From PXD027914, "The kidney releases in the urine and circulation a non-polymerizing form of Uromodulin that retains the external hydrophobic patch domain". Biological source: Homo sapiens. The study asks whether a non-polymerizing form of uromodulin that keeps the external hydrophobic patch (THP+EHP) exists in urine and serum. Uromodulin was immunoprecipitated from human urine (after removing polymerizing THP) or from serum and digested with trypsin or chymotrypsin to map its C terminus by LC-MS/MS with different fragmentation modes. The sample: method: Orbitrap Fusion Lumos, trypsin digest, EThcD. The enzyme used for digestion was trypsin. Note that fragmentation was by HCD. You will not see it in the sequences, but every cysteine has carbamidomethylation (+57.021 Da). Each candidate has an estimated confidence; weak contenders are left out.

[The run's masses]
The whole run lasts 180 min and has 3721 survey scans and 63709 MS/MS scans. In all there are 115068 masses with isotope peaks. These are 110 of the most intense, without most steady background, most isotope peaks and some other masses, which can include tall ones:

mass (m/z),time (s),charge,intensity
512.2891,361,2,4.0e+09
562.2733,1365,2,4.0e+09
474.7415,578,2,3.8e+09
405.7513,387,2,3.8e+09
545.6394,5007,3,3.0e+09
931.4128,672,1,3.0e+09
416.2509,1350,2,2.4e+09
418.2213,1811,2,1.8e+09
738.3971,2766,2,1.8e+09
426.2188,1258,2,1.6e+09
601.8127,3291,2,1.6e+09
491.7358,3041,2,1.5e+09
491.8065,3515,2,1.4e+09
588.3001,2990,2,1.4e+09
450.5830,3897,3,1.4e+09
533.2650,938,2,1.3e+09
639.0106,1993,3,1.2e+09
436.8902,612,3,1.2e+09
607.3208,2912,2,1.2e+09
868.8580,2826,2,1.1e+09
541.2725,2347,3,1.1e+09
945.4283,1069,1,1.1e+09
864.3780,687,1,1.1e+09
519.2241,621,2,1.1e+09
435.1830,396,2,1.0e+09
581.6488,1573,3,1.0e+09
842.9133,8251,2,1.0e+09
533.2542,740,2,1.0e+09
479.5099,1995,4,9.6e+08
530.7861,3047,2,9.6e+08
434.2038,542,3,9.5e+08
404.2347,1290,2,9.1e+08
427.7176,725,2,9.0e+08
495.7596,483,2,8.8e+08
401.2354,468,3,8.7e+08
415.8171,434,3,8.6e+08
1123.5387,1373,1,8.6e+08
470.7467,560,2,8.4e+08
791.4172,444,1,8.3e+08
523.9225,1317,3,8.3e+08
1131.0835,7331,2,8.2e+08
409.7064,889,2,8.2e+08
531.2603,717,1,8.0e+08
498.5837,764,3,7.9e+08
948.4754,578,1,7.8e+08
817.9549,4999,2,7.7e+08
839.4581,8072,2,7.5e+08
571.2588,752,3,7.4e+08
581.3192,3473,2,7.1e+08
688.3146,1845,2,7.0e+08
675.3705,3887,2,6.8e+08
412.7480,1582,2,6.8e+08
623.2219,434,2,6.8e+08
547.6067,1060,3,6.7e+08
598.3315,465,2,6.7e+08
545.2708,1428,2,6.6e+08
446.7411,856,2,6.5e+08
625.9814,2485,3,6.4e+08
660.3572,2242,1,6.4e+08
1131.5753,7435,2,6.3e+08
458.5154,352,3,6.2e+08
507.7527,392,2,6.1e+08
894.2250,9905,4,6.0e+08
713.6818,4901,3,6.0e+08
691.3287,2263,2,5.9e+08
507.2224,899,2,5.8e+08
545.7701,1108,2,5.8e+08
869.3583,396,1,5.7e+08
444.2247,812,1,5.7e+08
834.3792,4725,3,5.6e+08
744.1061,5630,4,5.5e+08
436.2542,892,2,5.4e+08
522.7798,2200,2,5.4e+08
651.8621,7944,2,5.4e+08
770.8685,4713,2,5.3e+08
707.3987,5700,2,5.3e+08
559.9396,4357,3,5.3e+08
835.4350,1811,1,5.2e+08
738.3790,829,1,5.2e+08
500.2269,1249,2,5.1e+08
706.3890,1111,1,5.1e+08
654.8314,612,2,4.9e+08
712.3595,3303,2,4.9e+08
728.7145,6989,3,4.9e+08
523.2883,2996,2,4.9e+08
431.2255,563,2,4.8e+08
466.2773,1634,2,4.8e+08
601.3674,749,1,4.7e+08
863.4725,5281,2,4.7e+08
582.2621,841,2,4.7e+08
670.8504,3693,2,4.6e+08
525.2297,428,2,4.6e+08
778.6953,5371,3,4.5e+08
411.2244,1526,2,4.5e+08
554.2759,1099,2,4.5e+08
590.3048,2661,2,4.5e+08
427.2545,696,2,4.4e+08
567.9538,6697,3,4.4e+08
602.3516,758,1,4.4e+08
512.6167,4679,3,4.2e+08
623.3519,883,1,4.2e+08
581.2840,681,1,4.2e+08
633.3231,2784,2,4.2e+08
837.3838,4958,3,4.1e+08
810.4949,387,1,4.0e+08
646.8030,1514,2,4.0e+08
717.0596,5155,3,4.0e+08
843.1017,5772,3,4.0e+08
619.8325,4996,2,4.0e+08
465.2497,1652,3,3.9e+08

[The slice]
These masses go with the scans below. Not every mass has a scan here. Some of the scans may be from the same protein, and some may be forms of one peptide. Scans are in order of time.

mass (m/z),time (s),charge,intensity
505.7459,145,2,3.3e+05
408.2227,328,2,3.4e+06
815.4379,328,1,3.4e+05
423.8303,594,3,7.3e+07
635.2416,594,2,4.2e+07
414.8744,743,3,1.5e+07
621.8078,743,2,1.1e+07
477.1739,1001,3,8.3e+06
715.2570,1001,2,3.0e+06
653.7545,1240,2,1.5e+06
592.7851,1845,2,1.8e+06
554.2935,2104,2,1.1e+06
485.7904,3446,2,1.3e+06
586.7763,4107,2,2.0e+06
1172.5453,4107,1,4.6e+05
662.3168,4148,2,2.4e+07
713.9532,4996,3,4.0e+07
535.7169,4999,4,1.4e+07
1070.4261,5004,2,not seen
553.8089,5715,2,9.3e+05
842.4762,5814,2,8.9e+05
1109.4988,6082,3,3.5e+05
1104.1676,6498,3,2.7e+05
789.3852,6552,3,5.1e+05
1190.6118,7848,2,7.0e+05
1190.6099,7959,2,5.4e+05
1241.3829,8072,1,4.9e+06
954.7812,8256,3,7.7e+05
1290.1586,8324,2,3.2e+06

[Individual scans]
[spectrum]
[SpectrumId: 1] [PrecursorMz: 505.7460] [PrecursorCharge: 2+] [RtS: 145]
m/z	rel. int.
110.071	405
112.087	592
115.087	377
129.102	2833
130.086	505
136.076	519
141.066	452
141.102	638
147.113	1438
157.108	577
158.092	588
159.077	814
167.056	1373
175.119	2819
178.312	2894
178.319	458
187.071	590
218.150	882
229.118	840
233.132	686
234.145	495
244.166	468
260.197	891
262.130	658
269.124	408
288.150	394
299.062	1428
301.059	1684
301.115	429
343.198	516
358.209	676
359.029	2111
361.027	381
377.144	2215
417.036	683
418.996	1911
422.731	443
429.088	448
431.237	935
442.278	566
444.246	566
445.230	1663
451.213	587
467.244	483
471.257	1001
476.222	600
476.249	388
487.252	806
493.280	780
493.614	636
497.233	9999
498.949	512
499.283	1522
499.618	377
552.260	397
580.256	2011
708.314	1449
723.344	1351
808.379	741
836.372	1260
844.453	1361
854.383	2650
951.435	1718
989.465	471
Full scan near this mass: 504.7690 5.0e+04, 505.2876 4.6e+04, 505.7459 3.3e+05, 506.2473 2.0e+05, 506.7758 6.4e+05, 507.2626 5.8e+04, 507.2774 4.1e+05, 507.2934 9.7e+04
Putative peptide: RMYEQQR
P(correct): 0.99
Protein: Charged multivesicular body protein 5 (CHMP5, Q9NZZ3)
Peak assignments: 112.087 [immonium R-NH3] | 136.076 [immonium Y] | 157.108 [y1-H2O] | 158.092 [y1-NH3] | 175.119 [y1] | 288.150 [b2] | 431.237 [y3] | 451.213 [b3] | 497.233 [prec-NH3^2] | 552.260 [a4] | 580.256 [b4] | 708.314 [b5] | 723.344 [y5] | 808.379 [a6] | 836.372 [b6] | 854.383 [y6]

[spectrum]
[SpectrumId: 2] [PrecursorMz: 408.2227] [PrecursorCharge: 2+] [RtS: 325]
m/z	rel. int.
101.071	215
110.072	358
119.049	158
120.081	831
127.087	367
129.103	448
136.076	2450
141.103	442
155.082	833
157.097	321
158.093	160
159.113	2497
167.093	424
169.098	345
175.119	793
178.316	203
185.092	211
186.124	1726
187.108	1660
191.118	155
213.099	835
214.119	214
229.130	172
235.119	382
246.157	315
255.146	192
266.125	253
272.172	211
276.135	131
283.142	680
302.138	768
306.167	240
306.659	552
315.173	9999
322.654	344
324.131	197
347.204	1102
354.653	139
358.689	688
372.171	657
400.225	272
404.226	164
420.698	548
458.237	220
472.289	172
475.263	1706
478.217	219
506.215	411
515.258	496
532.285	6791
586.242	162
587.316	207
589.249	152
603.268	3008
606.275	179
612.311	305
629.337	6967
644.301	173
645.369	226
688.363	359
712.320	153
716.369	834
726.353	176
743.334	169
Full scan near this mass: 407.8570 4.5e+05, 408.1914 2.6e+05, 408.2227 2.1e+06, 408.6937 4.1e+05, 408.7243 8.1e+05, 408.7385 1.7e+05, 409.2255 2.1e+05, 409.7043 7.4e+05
Putative peptide: VSPGQTAR
P(correct): 0.99
Protein: Immunoglobulin lambda variable 3-27 (IGLV3-27, P01718) (or a close relative)
Peak assignments: 101.071 [immonium Q] | 127.087 [internal PG-CO] | 155.082 [internal PG] | 157.097 [internal SP-CO] | 158.093 [y1-NH3] | 159.113 [a2] | 169.098 [b2-H2O] | 175.119 [y1] | 185.092 [internal SP] | 187.108 [b2] | 229.130 [y2-NH3] | 246.157 [y2] | 283.142 [internal PGQ] | 306.167 [y6-H2O^2] | 306.659 [y6-NH3^2] | 315.173 [y6^2] | 347.204 [y3] | 358.689 [y7^2] | 458.237 [y4-NH3] | 475.263 [y4] | 515.258 [y5-NH3] | 532.285 [y5] | 612.311 [y6-NH3] | 629.337 [y6] | 716.369 [y7]

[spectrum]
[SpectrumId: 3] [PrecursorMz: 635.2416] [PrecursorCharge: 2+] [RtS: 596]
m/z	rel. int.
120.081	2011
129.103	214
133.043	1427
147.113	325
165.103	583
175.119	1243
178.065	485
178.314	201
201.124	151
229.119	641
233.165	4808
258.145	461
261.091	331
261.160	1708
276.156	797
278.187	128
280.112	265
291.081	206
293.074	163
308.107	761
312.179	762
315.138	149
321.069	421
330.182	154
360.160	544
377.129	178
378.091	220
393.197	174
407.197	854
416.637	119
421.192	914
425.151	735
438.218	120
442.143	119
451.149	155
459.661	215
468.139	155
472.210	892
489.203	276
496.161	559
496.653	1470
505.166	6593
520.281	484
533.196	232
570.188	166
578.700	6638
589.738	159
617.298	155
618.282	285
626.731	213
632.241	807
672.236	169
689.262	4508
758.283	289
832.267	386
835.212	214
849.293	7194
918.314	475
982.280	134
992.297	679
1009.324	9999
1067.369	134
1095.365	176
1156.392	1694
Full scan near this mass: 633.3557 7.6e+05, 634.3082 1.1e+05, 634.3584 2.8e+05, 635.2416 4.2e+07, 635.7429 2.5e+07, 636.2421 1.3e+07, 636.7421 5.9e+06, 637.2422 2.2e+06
Putative peptide: IFCCGCCHR
P(correct): 0.99
Protein: Hepcidin (HAMP, P81172)
Peak assignments: 120.081 [immonium F] | 133.043 [immonium C(cam)] | 175.119 [y1] | 233.165 [a2] | 261.160 [b2] | 293.074 [internal CC-CO] | 308.107 [y4-NH3^2] | 312.179 [y2] | 321.069 [internal CC] | 378.091 [internal CCG] | 393.197 [a3] | 416.637 [y6-NH3^2] | 421.192 [b3] | 425.151 [y6^2] | 468.139 [internal FCC] | 472.210 [y3] | 496.653 [y7-NH3^2] | 505.166 [y7^2] | 570.188 [y8-NH3^2] | 578.700 [y8^2] | 626.731 [prec-NH3^2] | 632.241 [y4] | 672.236 [y5-NH3] | 689.262 [y5] | 832.267 [y6-NH3] | 849.293 [y6] | 992.297 [y7-NH3] | 1009.324 [y7] | 1067.369 [a8] | 1095.365 [b8] | 1156.392 [y8]

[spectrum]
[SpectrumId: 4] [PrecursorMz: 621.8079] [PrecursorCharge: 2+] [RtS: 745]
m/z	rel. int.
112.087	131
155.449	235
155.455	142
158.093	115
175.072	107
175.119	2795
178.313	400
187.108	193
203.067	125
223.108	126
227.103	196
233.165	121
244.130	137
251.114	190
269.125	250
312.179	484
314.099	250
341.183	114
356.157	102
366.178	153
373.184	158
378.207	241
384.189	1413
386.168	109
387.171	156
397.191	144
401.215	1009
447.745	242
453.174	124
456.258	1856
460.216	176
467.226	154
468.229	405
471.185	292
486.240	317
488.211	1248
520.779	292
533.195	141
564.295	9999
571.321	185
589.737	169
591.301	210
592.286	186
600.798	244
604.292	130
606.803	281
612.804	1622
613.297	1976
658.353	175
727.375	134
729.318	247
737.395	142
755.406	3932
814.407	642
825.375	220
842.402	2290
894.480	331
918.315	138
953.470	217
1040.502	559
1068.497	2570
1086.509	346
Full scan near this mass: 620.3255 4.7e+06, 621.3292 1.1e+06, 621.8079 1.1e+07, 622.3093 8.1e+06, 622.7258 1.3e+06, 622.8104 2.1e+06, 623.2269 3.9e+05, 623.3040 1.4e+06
Putative peptide: DSERPSGIPER
P(correct): 0.99
Protein: Immunoglobulin lambda variable 3-27 (IGLV3-27, P01718) (or a close relative)
Peak assignments: 112.087 [immonium R-NH3] | 158.093 [y1-NH3] | 175.072 [a2] | 175.119 [y1] | 203.067 [b2] | 227.103 [internal PE] | 314.099 [b3-H2O] | 356.157 [b7-H2O^2] | 373.184 [internal SER] | 378.207 [y7^2] | 384.189 [y3-NH3] | 401.215 [y3] | 447.745 [y8-NH3^2] | 456.258 [y8^2] | 460.216 [a4] | 471.185 [b4-NH3] | 488.211 [b4] | 520.779 [y9^2] | 564.295 [y10^2] | 571.321 [y5] | 612.804 [prec-H2O^2] | 613.297 [prec-NH3^2] | 658.353 [y6] | 729.318 [b7] | 737.395 [y7-H2O] | 755.406 [y7] | 814.407 [a8] | 825.375 [b8-NH3] | 842.402 [b8] | 894.480 [y8-NH3] | 1040.502 [a10] | 1068.497 [b10]

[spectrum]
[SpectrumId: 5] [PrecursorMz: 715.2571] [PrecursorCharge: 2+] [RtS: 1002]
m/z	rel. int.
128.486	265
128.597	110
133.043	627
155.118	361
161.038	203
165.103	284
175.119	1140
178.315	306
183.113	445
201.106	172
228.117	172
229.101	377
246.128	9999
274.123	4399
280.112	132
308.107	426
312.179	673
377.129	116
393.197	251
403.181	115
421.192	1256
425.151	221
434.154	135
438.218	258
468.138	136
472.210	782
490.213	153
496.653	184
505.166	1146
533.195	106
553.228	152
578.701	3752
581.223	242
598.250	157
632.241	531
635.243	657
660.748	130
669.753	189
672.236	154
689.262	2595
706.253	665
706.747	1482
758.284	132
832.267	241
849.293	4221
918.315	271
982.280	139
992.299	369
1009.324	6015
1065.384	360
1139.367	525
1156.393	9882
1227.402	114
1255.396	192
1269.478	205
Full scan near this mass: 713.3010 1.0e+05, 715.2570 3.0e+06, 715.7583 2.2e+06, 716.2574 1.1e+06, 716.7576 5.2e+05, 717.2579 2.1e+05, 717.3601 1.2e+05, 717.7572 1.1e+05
Compared with scan 3, this peptide measures about 160.03 Da heavier. The peaks in common include that scan's y4, y5, y6, y6^2, y7, y7^2, y8 and y8^2. Moved by the same mass: scan 3's b2 to 421.192 (b3 here), b3 to 581.223 (b4 here), b8 to 1255.396 (b9 here).
Putative peptide: CIFCCGCCHR
P(correct): 0.99
Protein: Hepcidin (HAMP, P81172)
Peak assignments: 133.043 [a1] | 175.119 [y1] | 246.128 [a2] | 274.123 [b2] | 280.112 [internal FC-CO] | 308.107 [internal FC] | 312.179 [y2] | 393.197 [a3] | 403.181 [b3-H2O] | 421.192 [b3] | 425.151 [y6^2] | 468.138 [internal FCC] | 472.210 [y3] | 496.653 [y7-NH3^2] | 505.166 [y7^2] | 553.228 [a4] | 578.701 [y8^2] | 581.223 [b4] | 632.241 [y4] | 635.243 [y9^2] | 672.236 [y5-NH3] | 689.262 [y5] | 706.253 [prec-H2O^2] | 706.747 [prec-NH3^2] | 832.267 [y6-NH3] | 849.293 [y6] | 992.299 [y7-NH3] | 1009.324 [y7] | 1139.367 [y8-NH3] | 1156.393 [y8] | 1227.402 [a9] | 1255.396 [b9] | 1269.478 [y9]

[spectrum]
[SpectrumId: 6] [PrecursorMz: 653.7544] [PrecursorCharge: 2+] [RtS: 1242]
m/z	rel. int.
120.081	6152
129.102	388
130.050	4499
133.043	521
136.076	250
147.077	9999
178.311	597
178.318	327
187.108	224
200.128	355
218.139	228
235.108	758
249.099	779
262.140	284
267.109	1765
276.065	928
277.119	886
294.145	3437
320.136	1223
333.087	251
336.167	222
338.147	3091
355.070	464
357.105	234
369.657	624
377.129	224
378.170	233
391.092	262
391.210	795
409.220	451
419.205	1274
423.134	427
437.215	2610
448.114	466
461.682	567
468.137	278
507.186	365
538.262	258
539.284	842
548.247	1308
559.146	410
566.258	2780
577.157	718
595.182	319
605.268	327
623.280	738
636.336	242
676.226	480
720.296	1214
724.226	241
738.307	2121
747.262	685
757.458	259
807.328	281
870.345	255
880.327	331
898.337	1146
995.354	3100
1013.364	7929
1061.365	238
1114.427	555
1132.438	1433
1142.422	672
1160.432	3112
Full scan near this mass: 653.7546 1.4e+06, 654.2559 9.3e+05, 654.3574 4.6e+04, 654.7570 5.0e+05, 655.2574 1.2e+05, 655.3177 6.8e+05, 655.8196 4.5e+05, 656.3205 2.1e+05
Putative peptide: EHAVEGDCDFQ
P(correct): 0.99
Protein: Alpha-2-HS-glycoprotein (AHSG, P02765)
Peak assignments: 120.081 [immonium F] | 130.050 [y1-NH3] | 133.043 [immonium C(cam)] | 147.077 [y1] | 249.099 [b2-H2O] | 267.109 [b2] | 276.065 [internal DC] | 277.119 [y2-NH3] | 294.145 [y2] | 320.136 [b3-H2O] | 333.087 [internal GDC] | 338.147 [b3] | 369.657 [b7^2] | 391.092 [internal DCD] | 409.220 [a4] | 419.205 [b4-H2O] | 423.134 [internal CDF] | 437.215 [b4] | 448.114 [internal GDCD] | 507.186 [b9^2] | 538.262 [a5] | 548.247 [b5-H2O] | 566.258 [b5] | 605.268 [b6-H2O] | 623.280 [b6] | 720.296 [b7-H2O] | 724.226 [y6-NH3] | 738.307 [b7] | 870.345 [a8] | 880.327 [b8-H2O] | 898.337 [b8] | 995.354 [b9-H2O] | 1013.364 [b9] | 1132.438 [a10] | 1142.422 [b10-H2O] | 1160.432 [b10]

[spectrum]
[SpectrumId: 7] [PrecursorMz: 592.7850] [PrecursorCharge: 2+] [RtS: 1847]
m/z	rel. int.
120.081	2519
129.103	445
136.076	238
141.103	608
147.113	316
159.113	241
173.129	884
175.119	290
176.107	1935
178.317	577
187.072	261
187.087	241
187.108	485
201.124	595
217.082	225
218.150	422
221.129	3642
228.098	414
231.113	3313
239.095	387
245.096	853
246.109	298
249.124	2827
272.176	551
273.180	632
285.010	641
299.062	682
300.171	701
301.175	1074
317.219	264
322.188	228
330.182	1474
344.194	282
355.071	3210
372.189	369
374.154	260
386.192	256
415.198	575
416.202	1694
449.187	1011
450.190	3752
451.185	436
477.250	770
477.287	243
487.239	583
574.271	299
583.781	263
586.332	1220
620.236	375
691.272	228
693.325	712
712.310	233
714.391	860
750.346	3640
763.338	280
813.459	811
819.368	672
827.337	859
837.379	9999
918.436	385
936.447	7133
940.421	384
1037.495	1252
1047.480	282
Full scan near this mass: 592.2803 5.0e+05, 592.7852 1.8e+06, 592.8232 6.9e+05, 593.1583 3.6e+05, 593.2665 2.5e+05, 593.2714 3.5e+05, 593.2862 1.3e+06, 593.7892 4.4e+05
Putative peptide: FTVSGTDCVAK
P(correct): 0.99
Protein: Alpha-2-HS-glycoprotein (AHSG, P02765)
Peak assignments: 120.081 [immonium F] | 129.103 [y1-H2O] | 147.113 [y1] | 159.113 [internal VS-CO] | 187.108 [internal VS] | 201.124 [y2-NH3] | 217.082 [internal TD] | 218.150 [y2] | 221.129 [a2] | 228.098 [internal SGT-H2O] | 231.113 [b2-H2O] | 246.109 [internal SGT] | 249.124 [b2] | 317.219 [y3] | 330.182 [b3-H2O] | 477.250 [y4] | 574.271 [y5-H2O] | 583.781 [prec-H2O^2] | 693.325 [y6] | 750.346 [y7] | 819.368 [y8-H2O] | 837.379 [y8] | 918.436 [y9-H2O] | 936.447 [y9] | 1037.495 [y10]

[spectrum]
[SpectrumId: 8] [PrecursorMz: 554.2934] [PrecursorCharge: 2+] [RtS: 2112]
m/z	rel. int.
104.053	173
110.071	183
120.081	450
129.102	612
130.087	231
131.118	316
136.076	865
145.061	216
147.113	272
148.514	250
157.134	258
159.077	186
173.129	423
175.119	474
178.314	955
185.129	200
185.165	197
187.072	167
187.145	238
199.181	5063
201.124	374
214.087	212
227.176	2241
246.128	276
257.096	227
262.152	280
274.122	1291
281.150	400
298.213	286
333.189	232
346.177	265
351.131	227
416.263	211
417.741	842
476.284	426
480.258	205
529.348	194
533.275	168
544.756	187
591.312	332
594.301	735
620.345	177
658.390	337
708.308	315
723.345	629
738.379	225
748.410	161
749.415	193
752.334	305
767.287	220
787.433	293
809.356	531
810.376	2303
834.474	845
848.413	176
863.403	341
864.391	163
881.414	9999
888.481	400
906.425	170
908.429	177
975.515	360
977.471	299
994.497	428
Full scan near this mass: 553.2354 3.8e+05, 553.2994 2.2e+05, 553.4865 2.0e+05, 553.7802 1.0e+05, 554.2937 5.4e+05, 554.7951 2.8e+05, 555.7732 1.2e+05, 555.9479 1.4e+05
Putative peptide: LIASENFASR
P(correct): 0.99
Protein: Serine hydroxymethyltransferase, cytosolic (SHMT1, P34896)
Peak assignments: 120.081 [immonium F] | 157.134 [internal IA-CO] | 159.077 [internal AS] | 175.119 [y1] | 185.129 [internal IA] | 199.181 [a2] | 227.176 [b2] | 262.152 [y2] | 298.213 [b3] | 333.189 [y3] | 480.258 [y4] | 594.301 [y5] | 723.345 [y6] | 810.376 [y7] | 863.403 [y8-H2O] | 864.391 [y8-NH3] | 881.414 [y8] | 977.471 [y9-NH3] | 994.497 [y9]

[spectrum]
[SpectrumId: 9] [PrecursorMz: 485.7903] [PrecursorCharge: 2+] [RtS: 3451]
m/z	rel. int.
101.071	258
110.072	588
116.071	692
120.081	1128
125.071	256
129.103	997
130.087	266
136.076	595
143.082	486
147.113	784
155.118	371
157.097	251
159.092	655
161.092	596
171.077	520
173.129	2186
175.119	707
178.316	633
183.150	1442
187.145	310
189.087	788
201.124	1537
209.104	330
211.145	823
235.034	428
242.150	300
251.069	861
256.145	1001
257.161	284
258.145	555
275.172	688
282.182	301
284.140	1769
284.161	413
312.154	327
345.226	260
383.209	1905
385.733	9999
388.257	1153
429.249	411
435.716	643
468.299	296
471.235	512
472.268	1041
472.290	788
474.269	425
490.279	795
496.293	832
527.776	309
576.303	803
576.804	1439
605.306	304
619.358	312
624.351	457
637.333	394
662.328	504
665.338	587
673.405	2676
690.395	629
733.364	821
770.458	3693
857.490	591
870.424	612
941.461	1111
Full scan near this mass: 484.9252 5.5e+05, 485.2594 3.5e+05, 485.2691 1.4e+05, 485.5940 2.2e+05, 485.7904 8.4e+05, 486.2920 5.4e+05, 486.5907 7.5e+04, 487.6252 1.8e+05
Putative peptide: LSPWVIQK
P(correct): 0.99
Protein: Bile salt-activated lipase (CEL, P19835)
Peak assignments: 101.071 [immonium Q] | 129.103 [y1-H2O] | 130.087 [y1-NH3] | 147.113 [y1] | 159.092 [immonium W] | 173.129 [a2] | 201.124 [b2] | 242.150 [internal IQ] | 256.145 [internal PW-CO] | 257.161 [y2-H2O] | 258.145 [y2-NH3] | 275.172 [y2] | 284.140 [internal PW] | 383.209 [internal PWV] | 385.733 [y6^2] | 388.257 [y3] | 429.249 [y7^2] | 496.293 [internal PWVI] | 624.351 [internal PWVIQ] | 673.405 [y5] | 770.458 [y6] | 857.490 [y7]

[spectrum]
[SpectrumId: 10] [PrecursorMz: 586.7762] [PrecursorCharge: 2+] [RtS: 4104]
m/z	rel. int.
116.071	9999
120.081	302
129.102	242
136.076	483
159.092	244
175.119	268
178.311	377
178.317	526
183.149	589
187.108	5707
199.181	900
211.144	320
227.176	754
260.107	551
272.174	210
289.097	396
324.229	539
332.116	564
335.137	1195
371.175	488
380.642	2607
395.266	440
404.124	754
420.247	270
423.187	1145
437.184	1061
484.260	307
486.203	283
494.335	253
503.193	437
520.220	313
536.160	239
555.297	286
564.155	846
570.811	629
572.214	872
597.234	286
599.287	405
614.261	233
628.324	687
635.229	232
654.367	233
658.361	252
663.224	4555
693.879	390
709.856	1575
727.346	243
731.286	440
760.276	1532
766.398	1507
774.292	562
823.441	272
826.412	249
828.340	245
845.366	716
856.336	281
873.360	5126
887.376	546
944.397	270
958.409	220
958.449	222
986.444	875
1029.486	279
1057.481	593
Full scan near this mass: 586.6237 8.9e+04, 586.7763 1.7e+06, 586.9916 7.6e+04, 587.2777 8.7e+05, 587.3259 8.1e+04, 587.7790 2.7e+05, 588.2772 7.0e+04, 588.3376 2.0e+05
Putative peptide: VCQDCPLLAP
P(correct): 0.99
Protein: Alpha-2-HS-glycoprotein (AHSG, P02765)
Peak assignments: 116.071 [y1] | 183.149 [internal PL-CO] | 187.108 [y2] | 199.181 [internal LL-CO] | 211.144 [internal PL] | 227.176 [internal LL] | 260.107 [b2] | 289.097 [internal CQ] | 324.229 [internal PLL] | 371.175 [internal CPL] | 395.266 [y4-H2O] | 404.124 [internal CQD] | 484.260 [internal CPLL] | 486.203 [internal DCPL] | 503.193 [b4] | 564.155 [internal CQDC] | 635.229 [a5] | 663.224 [b5] | 760.276 [b6] | 845.366 [a7] | 856.336 [b7-NH3] | 873.360 [b7] | 958.449 [a8] | 986.444 [b8] | 1029.486 [a9] | 1057.481 [b9]

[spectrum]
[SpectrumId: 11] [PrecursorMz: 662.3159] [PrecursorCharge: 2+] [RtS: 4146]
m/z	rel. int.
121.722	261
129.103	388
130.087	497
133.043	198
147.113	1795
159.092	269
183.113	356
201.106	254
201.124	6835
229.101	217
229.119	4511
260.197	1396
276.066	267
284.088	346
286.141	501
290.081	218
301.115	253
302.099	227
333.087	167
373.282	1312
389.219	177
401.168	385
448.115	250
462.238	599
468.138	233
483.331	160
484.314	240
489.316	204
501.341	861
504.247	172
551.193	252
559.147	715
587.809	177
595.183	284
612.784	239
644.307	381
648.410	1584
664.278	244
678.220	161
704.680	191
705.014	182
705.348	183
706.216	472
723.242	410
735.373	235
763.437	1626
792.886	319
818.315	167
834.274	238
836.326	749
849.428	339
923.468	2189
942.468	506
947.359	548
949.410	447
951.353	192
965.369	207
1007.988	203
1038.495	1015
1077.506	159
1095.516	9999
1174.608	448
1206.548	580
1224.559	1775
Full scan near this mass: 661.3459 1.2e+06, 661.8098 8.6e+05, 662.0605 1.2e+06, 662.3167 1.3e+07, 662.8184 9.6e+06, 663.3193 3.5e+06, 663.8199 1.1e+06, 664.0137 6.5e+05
Putative peptide: VEGDCDFQLLK
P(correct): 0.99
Protein: Alpha-2-HS-glycoprotein (AHSG, P02765)
Peak assignments: 129.103 [y1-H2O] | 130.087 [y1-NH3] | 133.043 [immonium C(cam)] | 147.113 [y1] | 201.124 [a2] | 229.119 [b2] | 260.197 [y2] | 276.066 [internal DC] | 284.088 [internal EGD-H2O] | 286.141 [b3] | 302.099 [internal EGD] | 333.087 [internal GDC] | 373.282 [y3] | 389.219 [internal FQL] | 401.168 [b4] | 448.115 [internal GDCD] | 462.238 [y7^2] | 483.331 [y4-H2O] | 484.314 [y4-NH3] | 501.341 [y4] | 504.247 [internal DFQL] | 551.193 [internal CDFQ] | 612.784 [y10^2] | 648.410 [y5] | 763.437 [y6] | 923.468 [y7] | 951.353 [b8] | 1038.495 [y8] | 1077.506 [y9-H2O] | 1095.516 [y9] | 1206.548 [y10-H2O] | 1224.559 [y10]

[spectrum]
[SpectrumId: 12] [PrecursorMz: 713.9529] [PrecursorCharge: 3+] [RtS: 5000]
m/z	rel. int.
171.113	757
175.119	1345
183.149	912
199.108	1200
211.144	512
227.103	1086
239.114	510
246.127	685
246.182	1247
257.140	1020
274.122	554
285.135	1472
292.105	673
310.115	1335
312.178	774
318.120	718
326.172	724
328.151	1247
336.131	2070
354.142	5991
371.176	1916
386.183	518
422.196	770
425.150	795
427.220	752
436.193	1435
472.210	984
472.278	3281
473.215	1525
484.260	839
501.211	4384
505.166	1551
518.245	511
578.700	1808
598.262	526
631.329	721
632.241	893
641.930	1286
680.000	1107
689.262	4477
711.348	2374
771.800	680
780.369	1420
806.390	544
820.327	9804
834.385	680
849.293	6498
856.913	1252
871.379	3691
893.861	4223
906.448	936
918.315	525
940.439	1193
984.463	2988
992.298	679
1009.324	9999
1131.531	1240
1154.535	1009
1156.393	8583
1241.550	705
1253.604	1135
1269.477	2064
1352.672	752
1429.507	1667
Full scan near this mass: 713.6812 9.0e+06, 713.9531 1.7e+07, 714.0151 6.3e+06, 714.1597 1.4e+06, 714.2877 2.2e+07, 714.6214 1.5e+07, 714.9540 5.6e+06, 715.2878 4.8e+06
Relative to scan 5, the neutral mass is about 710.34 Da heavier. The peaks in common include that scan's y5, y6, y6^2, y7, y7^2, y8, y8^2 and y9. Shifted by that mass: that scan's b2 to 984.463 (b8 here), b3 to 1131.531 (b9 here).
Putative peptide: DTHFPICIFCCGCCHR
P(correct): 0.99
Protein: Hepcidin (HAMP, P81172)
Peak assignments: 175.119 [y1] | 183.149 [internal PI-CO] | 211.144 [internal PI] | 239.114 [internal TH] | 246.127 [internal IC-CO] | 257.140 [internal HF-CO] | 274.122 [internal IC] | 285.135 [internal HF] | 312.178 [y2] | 336.131 [b3-H2O] | 354.142 [b3] | 371.176 [internal PIC] | 386.183 [internal THF] | 425.150 [y6^2] | 436.193 [b7^2] | 472.210 [y3] | 473.215 [a4] | 484.260 [internal PICI] | 501.211 [b4] | 505.166 [y7^2] | 518.245 [internal FPIC] | 578.700 [y8^2] | 598.262 [b5] | 631.329 [internal PICIF] | 632.241 [y4] | 641.930 [y14^3] | 689.262 [y5] | 711.348 [b6] | 771.800 [y11^2] | 820.327 [y12^2] | 849.293 [y6] | 871.379 [b7] | 893.861 [y13^2] | 984.463 [b8] | 992.298 [y7-NH3] | 1009.324 [y7] | 1131.531 [b9] | 1156.393 [y8] | 1269.477 [y9] | 1429.507 [y10]
Probable second peptide in the scan: TPEVTCVVVDVSHEDPEVK/3 at m/z 713.68, with 199.108 [b2] | 246.182 [y2] | 328.151 [b3] | 427.220 [b4] | 472.278 [y4] | 940.439 [y8] | 1154.535 [y10] | 1253.604 [y11] | 1352.672 [y12]

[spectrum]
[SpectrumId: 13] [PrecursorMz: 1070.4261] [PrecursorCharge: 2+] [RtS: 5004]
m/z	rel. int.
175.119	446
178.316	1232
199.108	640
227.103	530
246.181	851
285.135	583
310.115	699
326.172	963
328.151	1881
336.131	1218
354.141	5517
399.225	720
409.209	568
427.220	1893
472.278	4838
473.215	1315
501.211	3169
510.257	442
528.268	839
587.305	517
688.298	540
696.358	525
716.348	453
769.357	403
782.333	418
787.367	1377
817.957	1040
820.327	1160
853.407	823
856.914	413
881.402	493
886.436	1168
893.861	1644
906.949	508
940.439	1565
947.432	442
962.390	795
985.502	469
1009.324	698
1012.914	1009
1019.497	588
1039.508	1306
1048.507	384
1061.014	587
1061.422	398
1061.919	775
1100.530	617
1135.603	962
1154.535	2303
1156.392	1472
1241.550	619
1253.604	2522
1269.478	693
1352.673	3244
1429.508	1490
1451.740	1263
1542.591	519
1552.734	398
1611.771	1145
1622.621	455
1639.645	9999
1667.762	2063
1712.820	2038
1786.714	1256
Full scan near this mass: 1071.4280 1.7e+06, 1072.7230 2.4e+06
Same neutral mass as scan 12, at another charge and at about the same time. The peaks in common include that scan's b4, y1, y7, y8, y9, y10, y12^2 and y13^2.
Putative peptide: DTHFPICIFCCGCCHR
P(correct): 0.99
Protein: Hepcidin (HAMP, P81172)
Peak assignments: 175.119 [y1] | 336.131 [b3-H2O] | 354.141 [b3] | 473.215 [a4] | 501.211 [b4] | 820.327 [y12^2] | 893.861 [y13^2] | 962.390 [y14^2] | 1009.324 [y7] | 1012.914 [y15^2] | 1061.422 [prec-H2O^2] | 1061.919 [prec-NH3^2] | 1156.392 [y8] | 1269.478 [y9] | 1429.508 [y10] | 1542.591 [y11] | 1622.621 [y12-NH3] | 1639.645 [y12] | 1786.714 [y13]
Probable second peptide in the scan: TPEVTCVVVDVSHEDPEVK/2 at m/z 1070.02, with 199.108 [b2] | 246.181 [y2] | 328.151 [b3] | 427.220 [b4] | 472.278 [y4] | 528.268 [b5] | 587.305 [y5] | 688.298 [b6] | 716.348 [y6] | 787.367 [b7] | 853.407 [y7] | 886.436 [b8] | 940.439 [y8] | 985.502 [b9] | 1039.508 [y9] | 1100.530 [b10] | 1154.535 [y10] | 1253.604 [y11] | 1352.673 [y12] | 1451.740 [y13] | 1552.734 [b14] | 1611.771 [y14] | 1667.762 [b15] | 1712.820 [y15]

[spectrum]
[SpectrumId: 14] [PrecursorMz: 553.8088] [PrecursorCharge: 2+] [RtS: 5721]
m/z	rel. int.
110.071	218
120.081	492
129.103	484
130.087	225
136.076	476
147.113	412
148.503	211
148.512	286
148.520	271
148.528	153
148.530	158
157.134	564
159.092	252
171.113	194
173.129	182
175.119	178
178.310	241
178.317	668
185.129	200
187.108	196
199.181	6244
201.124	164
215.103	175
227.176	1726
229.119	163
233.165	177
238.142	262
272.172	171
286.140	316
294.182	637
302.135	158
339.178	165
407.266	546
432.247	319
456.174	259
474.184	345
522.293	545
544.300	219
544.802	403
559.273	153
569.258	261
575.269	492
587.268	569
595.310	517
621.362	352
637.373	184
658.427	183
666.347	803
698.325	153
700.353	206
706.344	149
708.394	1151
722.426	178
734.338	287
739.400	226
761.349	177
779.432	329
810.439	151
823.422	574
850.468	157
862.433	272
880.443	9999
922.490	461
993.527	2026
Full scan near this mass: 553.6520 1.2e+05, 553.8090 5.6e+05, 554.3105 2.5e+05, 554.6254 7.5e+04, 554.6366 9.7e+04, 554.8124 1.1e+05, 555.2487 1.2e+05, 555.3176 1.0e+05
Putative peptide: LLGDSVDIFK
P(correct): 0.99
Protein: Bile salt-activated lipase (CEL, P19835)
Peak assignments: 120.081 [immonium F] | 129.103 [y1-H2O] | 130.087 [y1-NH3] | 147.113 [y1] | 171.113 [internal LG] | 187.108 [internal SV] | 199.181 [a2] | 201.124 [internal DI-CO] | 215.103 [internal VD] | 227.176 [b2] | 229.119 [internal DI] | 286.140 [internal LGD] | 294.182 [y2] | 302.135 [internal DSV] | 407.266 [y3] | 522.293 [y4] | 544.802 [prec-H2O^2] | 621.362 [y5] | 700.353 [b7] | 708.394 [y6] | 823.422 [y7] | 862.433 [y8-H2O] | 880.443 [y8] | 993.527 [y9]

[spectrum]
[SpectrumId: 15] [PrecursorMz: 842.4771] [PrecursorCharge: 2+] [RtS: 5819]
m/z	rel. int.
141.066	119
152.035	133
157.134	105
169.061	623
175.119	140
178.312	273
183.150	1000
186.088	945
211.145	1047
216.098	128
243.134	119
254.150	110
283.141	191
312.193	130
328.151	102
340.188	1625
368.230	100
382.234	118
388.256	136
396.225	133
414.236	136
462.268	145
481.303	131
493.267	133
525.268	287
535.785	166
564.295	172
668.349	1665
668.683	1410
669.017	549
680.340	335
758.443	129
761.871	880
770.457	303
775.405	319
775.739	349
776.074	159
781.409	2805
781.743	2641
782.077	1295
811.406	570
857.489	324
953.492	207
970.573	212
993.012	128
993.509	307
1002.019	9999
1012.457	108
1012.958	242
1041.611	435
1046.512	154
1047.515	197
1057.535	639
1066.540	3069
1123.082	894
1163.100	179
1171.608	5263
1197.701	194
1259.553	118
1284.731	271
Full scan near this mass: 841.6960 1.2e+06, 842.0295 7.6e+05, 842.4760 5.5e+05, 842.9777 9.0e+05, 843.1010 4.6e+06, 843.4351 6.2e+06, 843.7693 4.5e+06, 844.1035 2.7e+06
Compared with scan 9, this peptide measures about 713.37 Da heavier. Shared peaks include scan 9's y3, y6 and y7.
Putative peptide: AISQSGVALSPWVIQK
P(correct): 0.90
Protein: Bile salt-activated lipase (CEL, P19835)
Peak assignments: 157.134 [a2] | 254.150 [b3-H2O] | 388.256 [y3] | 770.457 [y6] | 857.489 [y7] | 970.573 [y8] | 1041.611 [y9] | 1197.701 [y11] | 1284.731 [y12]

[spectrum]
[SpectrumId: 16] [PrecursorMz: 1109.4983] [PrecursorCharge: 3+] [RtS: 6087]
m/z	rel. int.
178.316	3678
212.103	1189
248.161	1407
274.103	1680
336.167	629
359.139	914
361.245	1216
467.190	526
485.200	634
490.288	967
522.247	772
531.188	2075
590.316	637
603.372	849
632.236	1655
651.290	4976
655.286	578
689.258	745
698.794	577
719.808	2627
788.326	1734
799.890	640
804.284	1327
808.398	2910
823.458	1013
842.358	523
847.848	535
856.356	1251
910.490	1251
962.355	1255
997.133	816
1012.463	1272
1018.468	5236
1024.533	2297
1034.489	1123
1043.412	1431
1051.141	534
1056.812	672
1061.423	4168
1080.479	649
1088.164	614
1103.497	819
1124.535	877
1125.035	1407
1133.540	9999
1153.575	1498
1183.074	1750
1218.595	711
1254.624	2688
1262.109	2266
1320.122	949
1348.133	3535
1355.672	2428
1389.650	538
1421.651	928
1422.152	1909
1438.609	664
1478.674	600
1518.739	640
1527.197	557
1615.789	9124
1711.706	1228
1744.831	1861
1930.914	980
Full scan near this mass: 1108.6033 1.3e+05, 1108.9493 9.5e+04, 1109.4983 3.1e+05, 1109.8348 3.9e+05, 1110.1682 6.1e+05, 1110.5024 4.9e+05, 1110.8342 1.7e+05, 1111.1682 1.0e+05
Putative peptide: TGDPNM[+15.9949]GDSAVPTHWEPYTTENSGYLEITK
P(correct): 0.99
Protein: Bile salt-activated lipase (CEL, P19835)
Peak assignments: 212.103 [internal PN] | 248.161 [y2] | 274.103 [b3] | 336.167 [internal PTH] | 359.139 [internal PNM[+15.9949]] | 361.245 [y3] | 467.190 [b5-H2O] | 485.200 [b5] | 490.288 [y4] | 522.247 [internal PTHW] | 531.188 [internal PNM[+15.9949]GD] | 603.372 [y5] | 632.236 [b6] | 651.290 [internal PTHWE] | 689.258 [b7] | 698.794 [b14^2] | 799.890 [y14-NH3^2] | 804.284 [b8] | 808.398 [y14^2] | 823.458 [y7] | 847.848 [b16-NH3^2] | 856.356 [b16^2] | 910.490 [y8] | 962.355 [b10] | 1018.468 [y27^3] | 1024.533 [y9] | 1034.489 [y17^2] | 1043.412 [b11-H2O] | 1056.812 [y28^3] | 1061.423 [b11] | 1088.164 [prec-CH4SO^3] | 1103.497 [prec-H2O^3] | 1124.535 [y19-H2O^2] | 1125.035 [y19-NH3^2] | 1133.540 [y19^2] | 1153.575 [y10] | 1183.074 [y20^2] | 1218.595 [y21^2] | 1254.624 [y11] | 1262.109 [y22^2] | 1348.133 [y24^2] | 1355.672 [y12] | 1389.650 [y25-CH4SO^2] | 1421.651 [y25^2] | 1422.152 [y25^2 iso1] | 1478.674 [y26^2] | 1518.739 [y13] | 1527.197 [y27^2] | 1615.789 [y14] | 1711.706 [b16] | 1744.831 [y15] | 1930.914 [y16]

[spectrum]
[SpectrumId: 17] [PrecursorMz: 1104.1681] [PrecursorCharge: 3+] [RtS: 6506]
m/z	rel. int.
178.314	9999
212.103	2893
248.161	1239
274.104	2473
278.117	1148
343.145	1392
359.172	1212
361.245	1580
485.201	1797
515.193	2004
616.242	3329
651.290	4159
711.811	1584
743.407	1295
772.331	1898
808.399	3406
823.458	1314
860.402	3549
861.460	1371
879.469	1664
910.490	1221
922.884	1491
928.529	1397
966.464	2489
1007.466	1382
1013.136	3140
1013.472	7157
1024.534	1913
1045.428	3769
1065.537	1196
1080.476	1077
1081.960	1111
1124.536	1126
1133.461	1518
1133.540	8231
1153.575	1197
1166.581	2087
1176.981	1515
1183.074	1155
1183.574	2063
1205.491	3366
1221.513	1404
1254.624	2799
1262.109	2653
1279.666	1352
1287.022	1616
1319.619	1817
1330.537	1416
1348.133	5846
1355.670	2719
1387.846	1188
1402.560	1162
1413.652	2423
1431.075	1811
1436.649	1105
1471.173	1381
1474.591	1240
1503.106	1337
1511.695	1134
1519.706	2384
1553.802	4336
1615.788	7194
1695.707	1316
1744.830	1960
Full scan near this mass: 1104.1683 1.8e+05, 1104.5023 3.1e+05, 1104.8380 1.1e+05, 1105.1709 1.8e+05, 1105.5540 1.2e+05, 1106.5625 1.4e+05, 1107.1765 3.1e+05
Compared with scan 16, the neutral mass is about 15.99 Da lighter. Shared peaks include that scan's y12, y14, y14^2, y15, y19^2, y20^2, y22^2 and y24^2. Moved by the same mass, divided by the ion's charge: that scan's b6 to 616.242, b11 to 1045.428, b16 to 1695.707, y25^2 to 1413.652, y27^3 to 1013.136.
Putative peptide: TGDPNMGDSAVPTHWEPYTTENSGYLEITK
P(correct): 0.99
Protein: Bile salt-activated lipase (CEL, P19835)
Peak assignments: 212.103 [internal PN] | 248.161 [y2] | 274.104 [b3] | 343.145 [internal PNM] | 361.245 [y3] | 485.201 [b5] | 515.193 [internal PNMGD] | 616.242 [b6] | 651.290 [internal PTHWE] | 808.399 [y14^2] | 823.458 [y7] | 910.490 [y8] | 1013.136 [y27^3] | 1013.472 [y27^3 iso1] | 1024.534 [y9] | 1045.428 [b11] | 1124.536 [y19-H2O^2] | 1133.540 [y19^2] | 1153.575 [y10] | 1183.074 [y20^2] | 1183.574 [y20^2 iso1] | 1254.624 [y11] | 1262.109 [y22^2] | 1319.619 [y23^2] | 1348.133 [y24^2] | 1355.670 [y12] | 1413.652 [y25^2] | 1615.788 [y14] | 1695.707 [b16] | 1744.830 [y15]

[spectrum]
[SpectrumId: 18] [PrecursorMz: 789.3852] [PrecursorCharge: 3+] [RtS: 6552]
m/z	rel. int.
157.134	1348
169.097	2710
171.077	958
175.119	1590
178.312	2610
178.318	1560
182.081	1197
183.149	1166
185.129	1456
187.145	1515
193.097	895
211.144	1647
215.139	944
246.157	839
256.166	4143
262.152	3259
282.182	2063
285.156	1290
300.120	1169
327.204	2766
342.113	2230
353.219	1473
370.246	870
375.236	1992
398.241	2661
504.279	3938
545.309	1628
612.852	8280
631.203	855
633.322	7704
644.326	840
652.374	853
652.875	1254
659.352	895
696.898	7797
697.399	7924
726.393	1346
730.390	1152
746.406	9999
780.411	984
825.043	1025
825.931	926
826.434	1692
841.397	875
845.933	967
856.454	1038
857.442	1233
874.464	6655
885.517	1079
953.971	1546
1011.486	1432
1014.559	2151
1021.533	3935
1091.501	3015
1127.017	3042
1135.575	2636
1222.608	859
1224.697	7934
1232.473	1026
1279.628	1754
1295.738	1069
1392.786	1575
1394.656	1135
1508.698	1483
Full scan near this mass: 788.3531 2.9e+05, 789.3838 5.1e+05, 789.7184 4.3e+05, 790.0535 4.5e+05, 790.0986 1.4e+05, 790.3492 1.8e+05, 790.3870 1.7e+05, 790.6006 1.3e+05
Putative peptide: AALAAFNAQNN[+0.9840]GSNFQLEEISR
P(correct): 0.95
Protein: Alpha-2-HS-glycoprotein (AHSG, P02765)
Peak assignments: 157.134 [internal AL-CO] | 175.119 [y1] | 185.129 [internal AL] | 256.166 [b3] | 262.152 [y2] | 327.204 [b4] | 370.246 [a5] | 375.236 [y3] | 398.241 [b5] | 504.279 [y4] | 545.309 [b6] | 633.322 [y5] | 659.352 [b7] | 730.390 [b8] | 746.406 [y6] | 856.454 [y7-H2O] | 857.442 [y7-NH3] | 874.464 [y7] | 1021.533 [y8] | 1135.575 [y9] | 1222.608 [y10] | 1279.628 [y11] | 1394.656 [y12] | 1508.698 [y13]

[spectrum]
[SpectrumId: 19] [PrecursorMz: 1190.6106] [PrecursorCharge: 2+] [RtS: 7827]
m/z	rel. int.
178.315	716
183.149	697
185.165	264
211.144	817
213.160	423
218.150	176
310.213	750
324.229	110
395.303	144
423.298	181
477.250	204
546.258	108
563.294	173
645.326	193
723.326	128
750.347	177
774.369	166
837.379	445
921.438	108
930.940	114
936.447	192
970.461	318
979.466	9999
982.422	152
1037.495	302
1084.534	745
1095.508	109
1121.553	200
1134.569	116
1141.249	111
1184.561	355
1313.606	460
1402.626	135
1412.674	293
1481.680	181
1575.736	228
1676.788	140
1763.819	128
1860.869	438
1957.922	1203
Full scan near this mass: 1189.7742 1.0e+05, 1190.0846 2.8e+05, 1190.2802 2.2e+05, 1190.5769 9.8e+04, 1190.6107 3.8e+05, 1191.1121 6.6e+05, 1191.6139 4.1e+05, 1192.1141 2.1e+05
Relative to scan 7, the neutral mass is about 1195.65 Da heavier. Shared peaks include that scan's y2, y4, y7, y8, y9 and y10.
Putative peptide: LVPLPPSTYVEFTVSGTDCVAK
P(correct): 0.99
Protein: Alpha-2-HS-glycoprotein (AHSG, P02765)
Peak assignments: 183.149 [internal PL-CO] | 185.165 [a2] | 211.144 [internal PL] | 213.160 [b2] | 218.150 [y2] | 310.213 [b3] | 395.303 [a4] | 423.298 [b4] | 477.250 [y4] | 546.258 [internal PPSTY] | 645.326 [internal PPSTYV] | 750.347 [y7] | 837.379 [y8] | 930.940 [y17^2] | 936.447 [y9] | 970.461 [y18-H2O^2] | 979.466 [y18^2] | 1037.495 [y10] | 1084.534 [y20^2] | 1184.561 [y11] | 1313.606 [y12] | 1412.674 [y13] | 1575.736 [y14] | 1676.788 [y15] | 1763.819 [y16] | 1860.869 [y17] | 1957.922 [y18]

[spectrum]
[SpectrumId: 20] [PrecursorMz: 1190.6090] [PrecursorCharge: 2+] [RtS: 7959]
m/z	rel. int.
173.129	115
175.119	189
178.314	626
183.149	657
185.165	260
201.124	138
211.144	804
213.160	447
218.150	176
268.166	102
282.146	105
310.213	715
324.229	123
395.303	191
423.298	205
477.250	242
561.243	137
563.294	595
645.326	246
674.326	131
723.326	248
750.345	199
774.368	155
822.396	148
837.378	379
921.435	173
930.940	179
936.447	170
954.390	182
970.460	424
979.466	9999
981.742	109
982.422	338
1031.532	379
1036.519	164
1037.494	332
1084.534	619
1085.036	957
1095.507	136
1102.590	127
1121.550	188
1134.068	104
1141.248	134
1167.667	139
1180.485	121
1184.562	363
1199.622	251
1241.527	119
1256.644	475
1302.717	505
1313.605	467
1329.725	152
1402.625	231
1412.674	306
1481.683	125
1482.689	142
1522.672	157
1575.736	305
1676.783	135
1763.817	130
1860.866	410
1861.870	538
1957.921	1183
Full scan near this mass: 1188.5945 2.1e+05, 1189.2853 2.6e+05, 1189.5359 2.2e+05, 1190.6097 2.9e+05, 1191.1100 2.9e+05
The same precursor as scan 19, but 2 min later. The peaks in common include that scan's y14, y15, y16, y17, y17^2, y18, y18^2 and y20^2.
Putative peptide: LVPLPPSTYVEFTVSGTDCVAK
P(correct): 0.99
Protein: Alpha-2-HS-glycoprotein (AHSG, P02765)
Peak assignments: 183.149 [internal PL-CO] | 185.165 [a2] | 201.124 [y2-NH3] | 211.144 [internal PL] | 213.160 [b2] | 218.150 [y2] | 282.146 [internal PPS] | 310.213 [b3] | 395.303 [a4] | 423.298 [b4] | 477.250 [y4] | 645.326 [internal PPSTYV] | 750.345 [y7] | 837.378 [y8] | 930.940 [y17^2] | 936.447 [y9] | 970.460 [y18-H2O^2] | 979.466 [y18^2] | 1037.494 [y10] | 1084.534 [y20^2] | 1085.036 [y20^2 iso1] | 1134.068 [y21^2] | 1184.562 [y11] | 1313.605 [y12] | 1412.674 [y13] | 1575.736 [y14] | 1676.783 [y15] | 1763.817 [y16] | 1860.866 [y17] | 1861.870 [y17 iso1] | 1957.921 [y18]

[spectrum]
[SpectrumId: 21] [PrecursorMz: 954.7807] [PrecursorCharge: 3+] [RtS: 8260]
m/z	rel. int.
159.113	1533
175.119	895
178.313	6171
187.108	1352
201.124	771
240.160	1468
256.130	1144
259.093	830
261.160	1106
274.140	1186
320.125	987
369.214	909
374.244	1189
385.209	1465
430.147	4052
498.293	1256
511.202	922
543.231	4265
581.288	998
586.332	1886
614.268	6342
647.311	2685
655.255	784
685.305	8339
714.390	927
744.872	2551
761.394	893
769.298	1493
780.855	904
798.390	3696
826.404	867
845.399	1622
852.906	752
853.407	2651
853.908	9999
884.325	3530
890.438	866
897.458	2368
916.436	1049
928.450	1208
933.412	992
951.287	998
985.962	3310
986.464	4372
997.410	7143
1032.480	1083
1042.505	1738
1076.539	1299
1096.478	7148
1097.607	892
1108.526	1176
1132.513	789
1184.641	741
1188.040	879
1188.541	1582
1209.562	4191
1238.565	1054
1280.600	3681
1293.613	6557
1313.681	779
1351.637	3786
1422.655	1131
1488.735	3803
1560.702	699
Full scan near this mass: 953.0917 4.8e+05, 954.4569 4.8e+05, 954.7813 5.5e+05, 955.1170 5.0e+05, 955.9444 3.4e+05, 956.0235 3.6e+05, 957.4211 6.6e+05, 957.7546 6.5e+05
Putative peptide: SVSLTCMIN[+0.9840]GFYPSDISVEWEKNGK
P(correct): 0.99
Peak assignments: 159.113 [a2] | 187.108 [b2] | 256.130 [b3-H2O] | 274.140 [b3] | 369.214 [b4-H2O] | 744.872 [y13^2] | 761.394 [y6] | 826.404 [y14^2] | 890.438 [y7] | 928.450 [y16^2] | 985.962 [y17^2] | 986.464 [y17^2 iso1] | 1042.505 [y18^2] | 1076.539 [y9] | 1188.040 [y20^2] | 1188.541 [y20^2 iso1] | 1238.565 [y21^2] | 1488.735 [y13]

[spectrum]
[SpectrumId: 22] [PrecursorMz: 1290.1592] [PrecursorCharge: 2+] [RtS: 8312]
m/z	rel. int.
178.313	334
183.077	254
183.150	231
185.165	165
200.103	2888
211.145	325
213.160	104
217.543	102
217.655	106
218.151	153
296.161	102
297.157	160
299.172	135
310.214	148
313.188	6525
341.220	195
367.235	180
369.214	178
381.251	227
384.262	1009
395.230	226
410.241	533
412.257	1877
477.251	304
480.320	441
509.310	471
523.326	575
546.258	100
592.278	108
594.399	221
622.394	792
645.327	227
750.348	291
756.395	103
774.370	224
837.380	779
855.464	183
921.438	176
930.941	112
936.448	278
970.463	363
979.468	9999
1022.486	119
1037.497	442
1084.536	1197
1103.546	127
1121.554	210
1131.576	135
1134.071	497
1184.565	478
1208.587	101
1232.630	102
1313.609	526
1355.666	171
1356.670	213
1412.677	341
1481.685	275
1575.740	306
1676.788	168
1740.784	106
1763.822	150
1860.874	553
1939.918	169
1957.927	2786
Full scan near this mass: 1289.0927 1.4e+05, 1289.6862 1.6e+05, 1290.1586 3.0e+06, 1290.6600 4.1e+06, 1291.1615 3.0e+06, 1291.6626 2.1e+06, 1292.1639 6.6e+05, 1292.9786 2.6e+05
Against scan 19, this peptide measures about 199.10 Da heavier. The peaks in common include that scan's y14, y15, y16, y17, y17^2, y18, y18^2 and y20^2. Shifted by that mass: scan 19's b2 to 412.257 (b4 here), b3 to 509.310 (b5 here), b4 to 622.394 (b6 here).
Putative peptide: AQLVPLPPSTYVEFTVSGTDCVAK
P(correct): 0.99
Protein: Alpha-2-HS-glycoprotein (AHSG, P02765)
Peak assignments: 183.077 [b2-NH3] | 183.150 [internal PL-CO] | 185.165 [internal LV-CO] | 200.103 [b2] | 211.145 [internal PL] | 213.160 [internal LV] | 218.151 [y2] | 296.161 [b3-NH3] | 310.214 [internal LVP] | 313.188 [b3] | 341.220 [internal QLV] | 384.262 [a4] | 395.230 [b4-NH3] | 412.257 [b4] | 477.251 [y4] | 509.310 [b5] | 546.258 [internal PPSTY] | 592.278 [y5] | 594.399 [a6] | 622.394 [b6] | 645.327 [internal PPSTYV] | 750.348 [y7] | 837.380 [y8] | 930.941 [y17^2] | 936.448 [y9] | 970.463 [y18-H2O^2] | 979.468 [y18^2] | 1037.497 [y10] | 1084.536 [y20^2] | 1134.071 [y21^2] | 1184.565 [y11] | 1313.609 [y12] | 1412.677 [y13] | 1575.740 [y14] | 1676.788 [y15] | 1763.822 [y16] | 1860.874 [y17] | 1939.918 [y18-H2O] | 1957.927 [y18]

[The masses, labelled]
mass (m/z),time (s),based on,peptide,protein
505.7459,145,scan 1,RMYEQQR,CHMP5
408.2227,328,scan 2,VSPGQTAR,IGLV3-27 (or a close relative)
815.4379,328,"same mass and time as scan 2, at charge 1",VSPGQTAR,IGLV3-27 (or a close relative)
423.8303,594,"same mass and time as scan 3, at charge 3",IFCCGCCHR,HAMP
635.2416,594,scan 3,IFCCGCCHR,HAMP
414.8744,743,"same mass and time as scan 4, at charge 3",DSERPSGIPER,IGLV3-27 (or a close relative)
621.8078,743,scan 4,DSERPSGIPER,IGLV3-27 (or a close relative)
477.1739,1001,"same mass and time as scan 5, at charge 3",CIFCCGCCHR,HAMP
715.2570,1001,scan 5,CIFCCGCCHR,HAMP
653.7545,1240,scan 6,EHAVEGDCDFQ,AHSG
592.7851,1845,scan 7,FTVSGTDCVAK,AHSG
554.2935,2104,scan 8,LIASENFASR,SHMT1
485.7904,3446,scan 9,LSPWVIQK,CEL
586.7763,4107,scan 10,VCQDCPLLAP,AHSG
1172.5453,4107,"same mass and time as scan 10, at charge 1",VCQDCPLLAP,AHSG
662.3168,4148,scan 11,VEGDCDFQLLK,AHSG
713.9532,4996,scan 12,DTHFPICIFCCGCCHR,HAMP
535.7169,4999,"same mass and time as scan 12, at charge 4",DTHFPICIFCCGCCHR,HAMP
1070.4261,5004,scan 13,DTHFPICIFCCGCCHR,HAMP
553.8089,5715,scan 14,LLGDSVDIFK,CEL
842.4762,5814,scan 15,AISQSGVALSPWVIQK,CEL
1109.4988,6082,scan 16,TGDPNM[+15.9949]GDSAVPTHWEPYTTENSGYLEITK,CEL
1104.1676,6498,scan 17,TGDPNMGDSAVPTHWEPYTTENSGYLEITK,CEL
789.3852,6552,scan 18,AALAAFNAQNN[+0.9840]GSNFQLEEISR,AHSG
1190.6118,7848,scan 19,LVPLPPSTYVEFTVSGTDCVAK,AHSG
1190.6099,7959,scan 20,LVPLPPSTYVEFTVSGTDCVAK,AHSG
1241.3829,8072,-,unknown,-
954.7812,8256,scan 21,SVSLTCMIN[+0.9840]GFYPSDISVEWEKNGK,-
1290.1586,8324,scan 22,AQLVPLPPSTYVEFTVSGTDCVAK,AHSG

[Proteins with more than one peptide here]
- Scans 2 and 4: 2 peptides of Immunoglobulin lambda variable 3-27 (IGLV3-27, P01718). These scans cover residues 31-38 and 69-79 of its 113 residues. Each could also come from a close relative.
- Scans 3, 5, 12 and 13: 3 peptides of Hepcidin (HAMP, P81172). These scans cover residues 60-75 of its 84 residues.
- Scans 6, 7, 10, 11, 18, 19, 20 and 22: 7 peptides of Alpha-2-HS-glycoprotein (AHSG, P02765). These scans cover residues 107-120, 145-154 and 166-211 of its 367 residues.
- Scans 9, 14, 15, 16 and 17: 4 peptides of Bile salt-activated lipase (CEL, P19835). These scans cover residues 42-51, 236-251 and 494-523 of its 753 residues.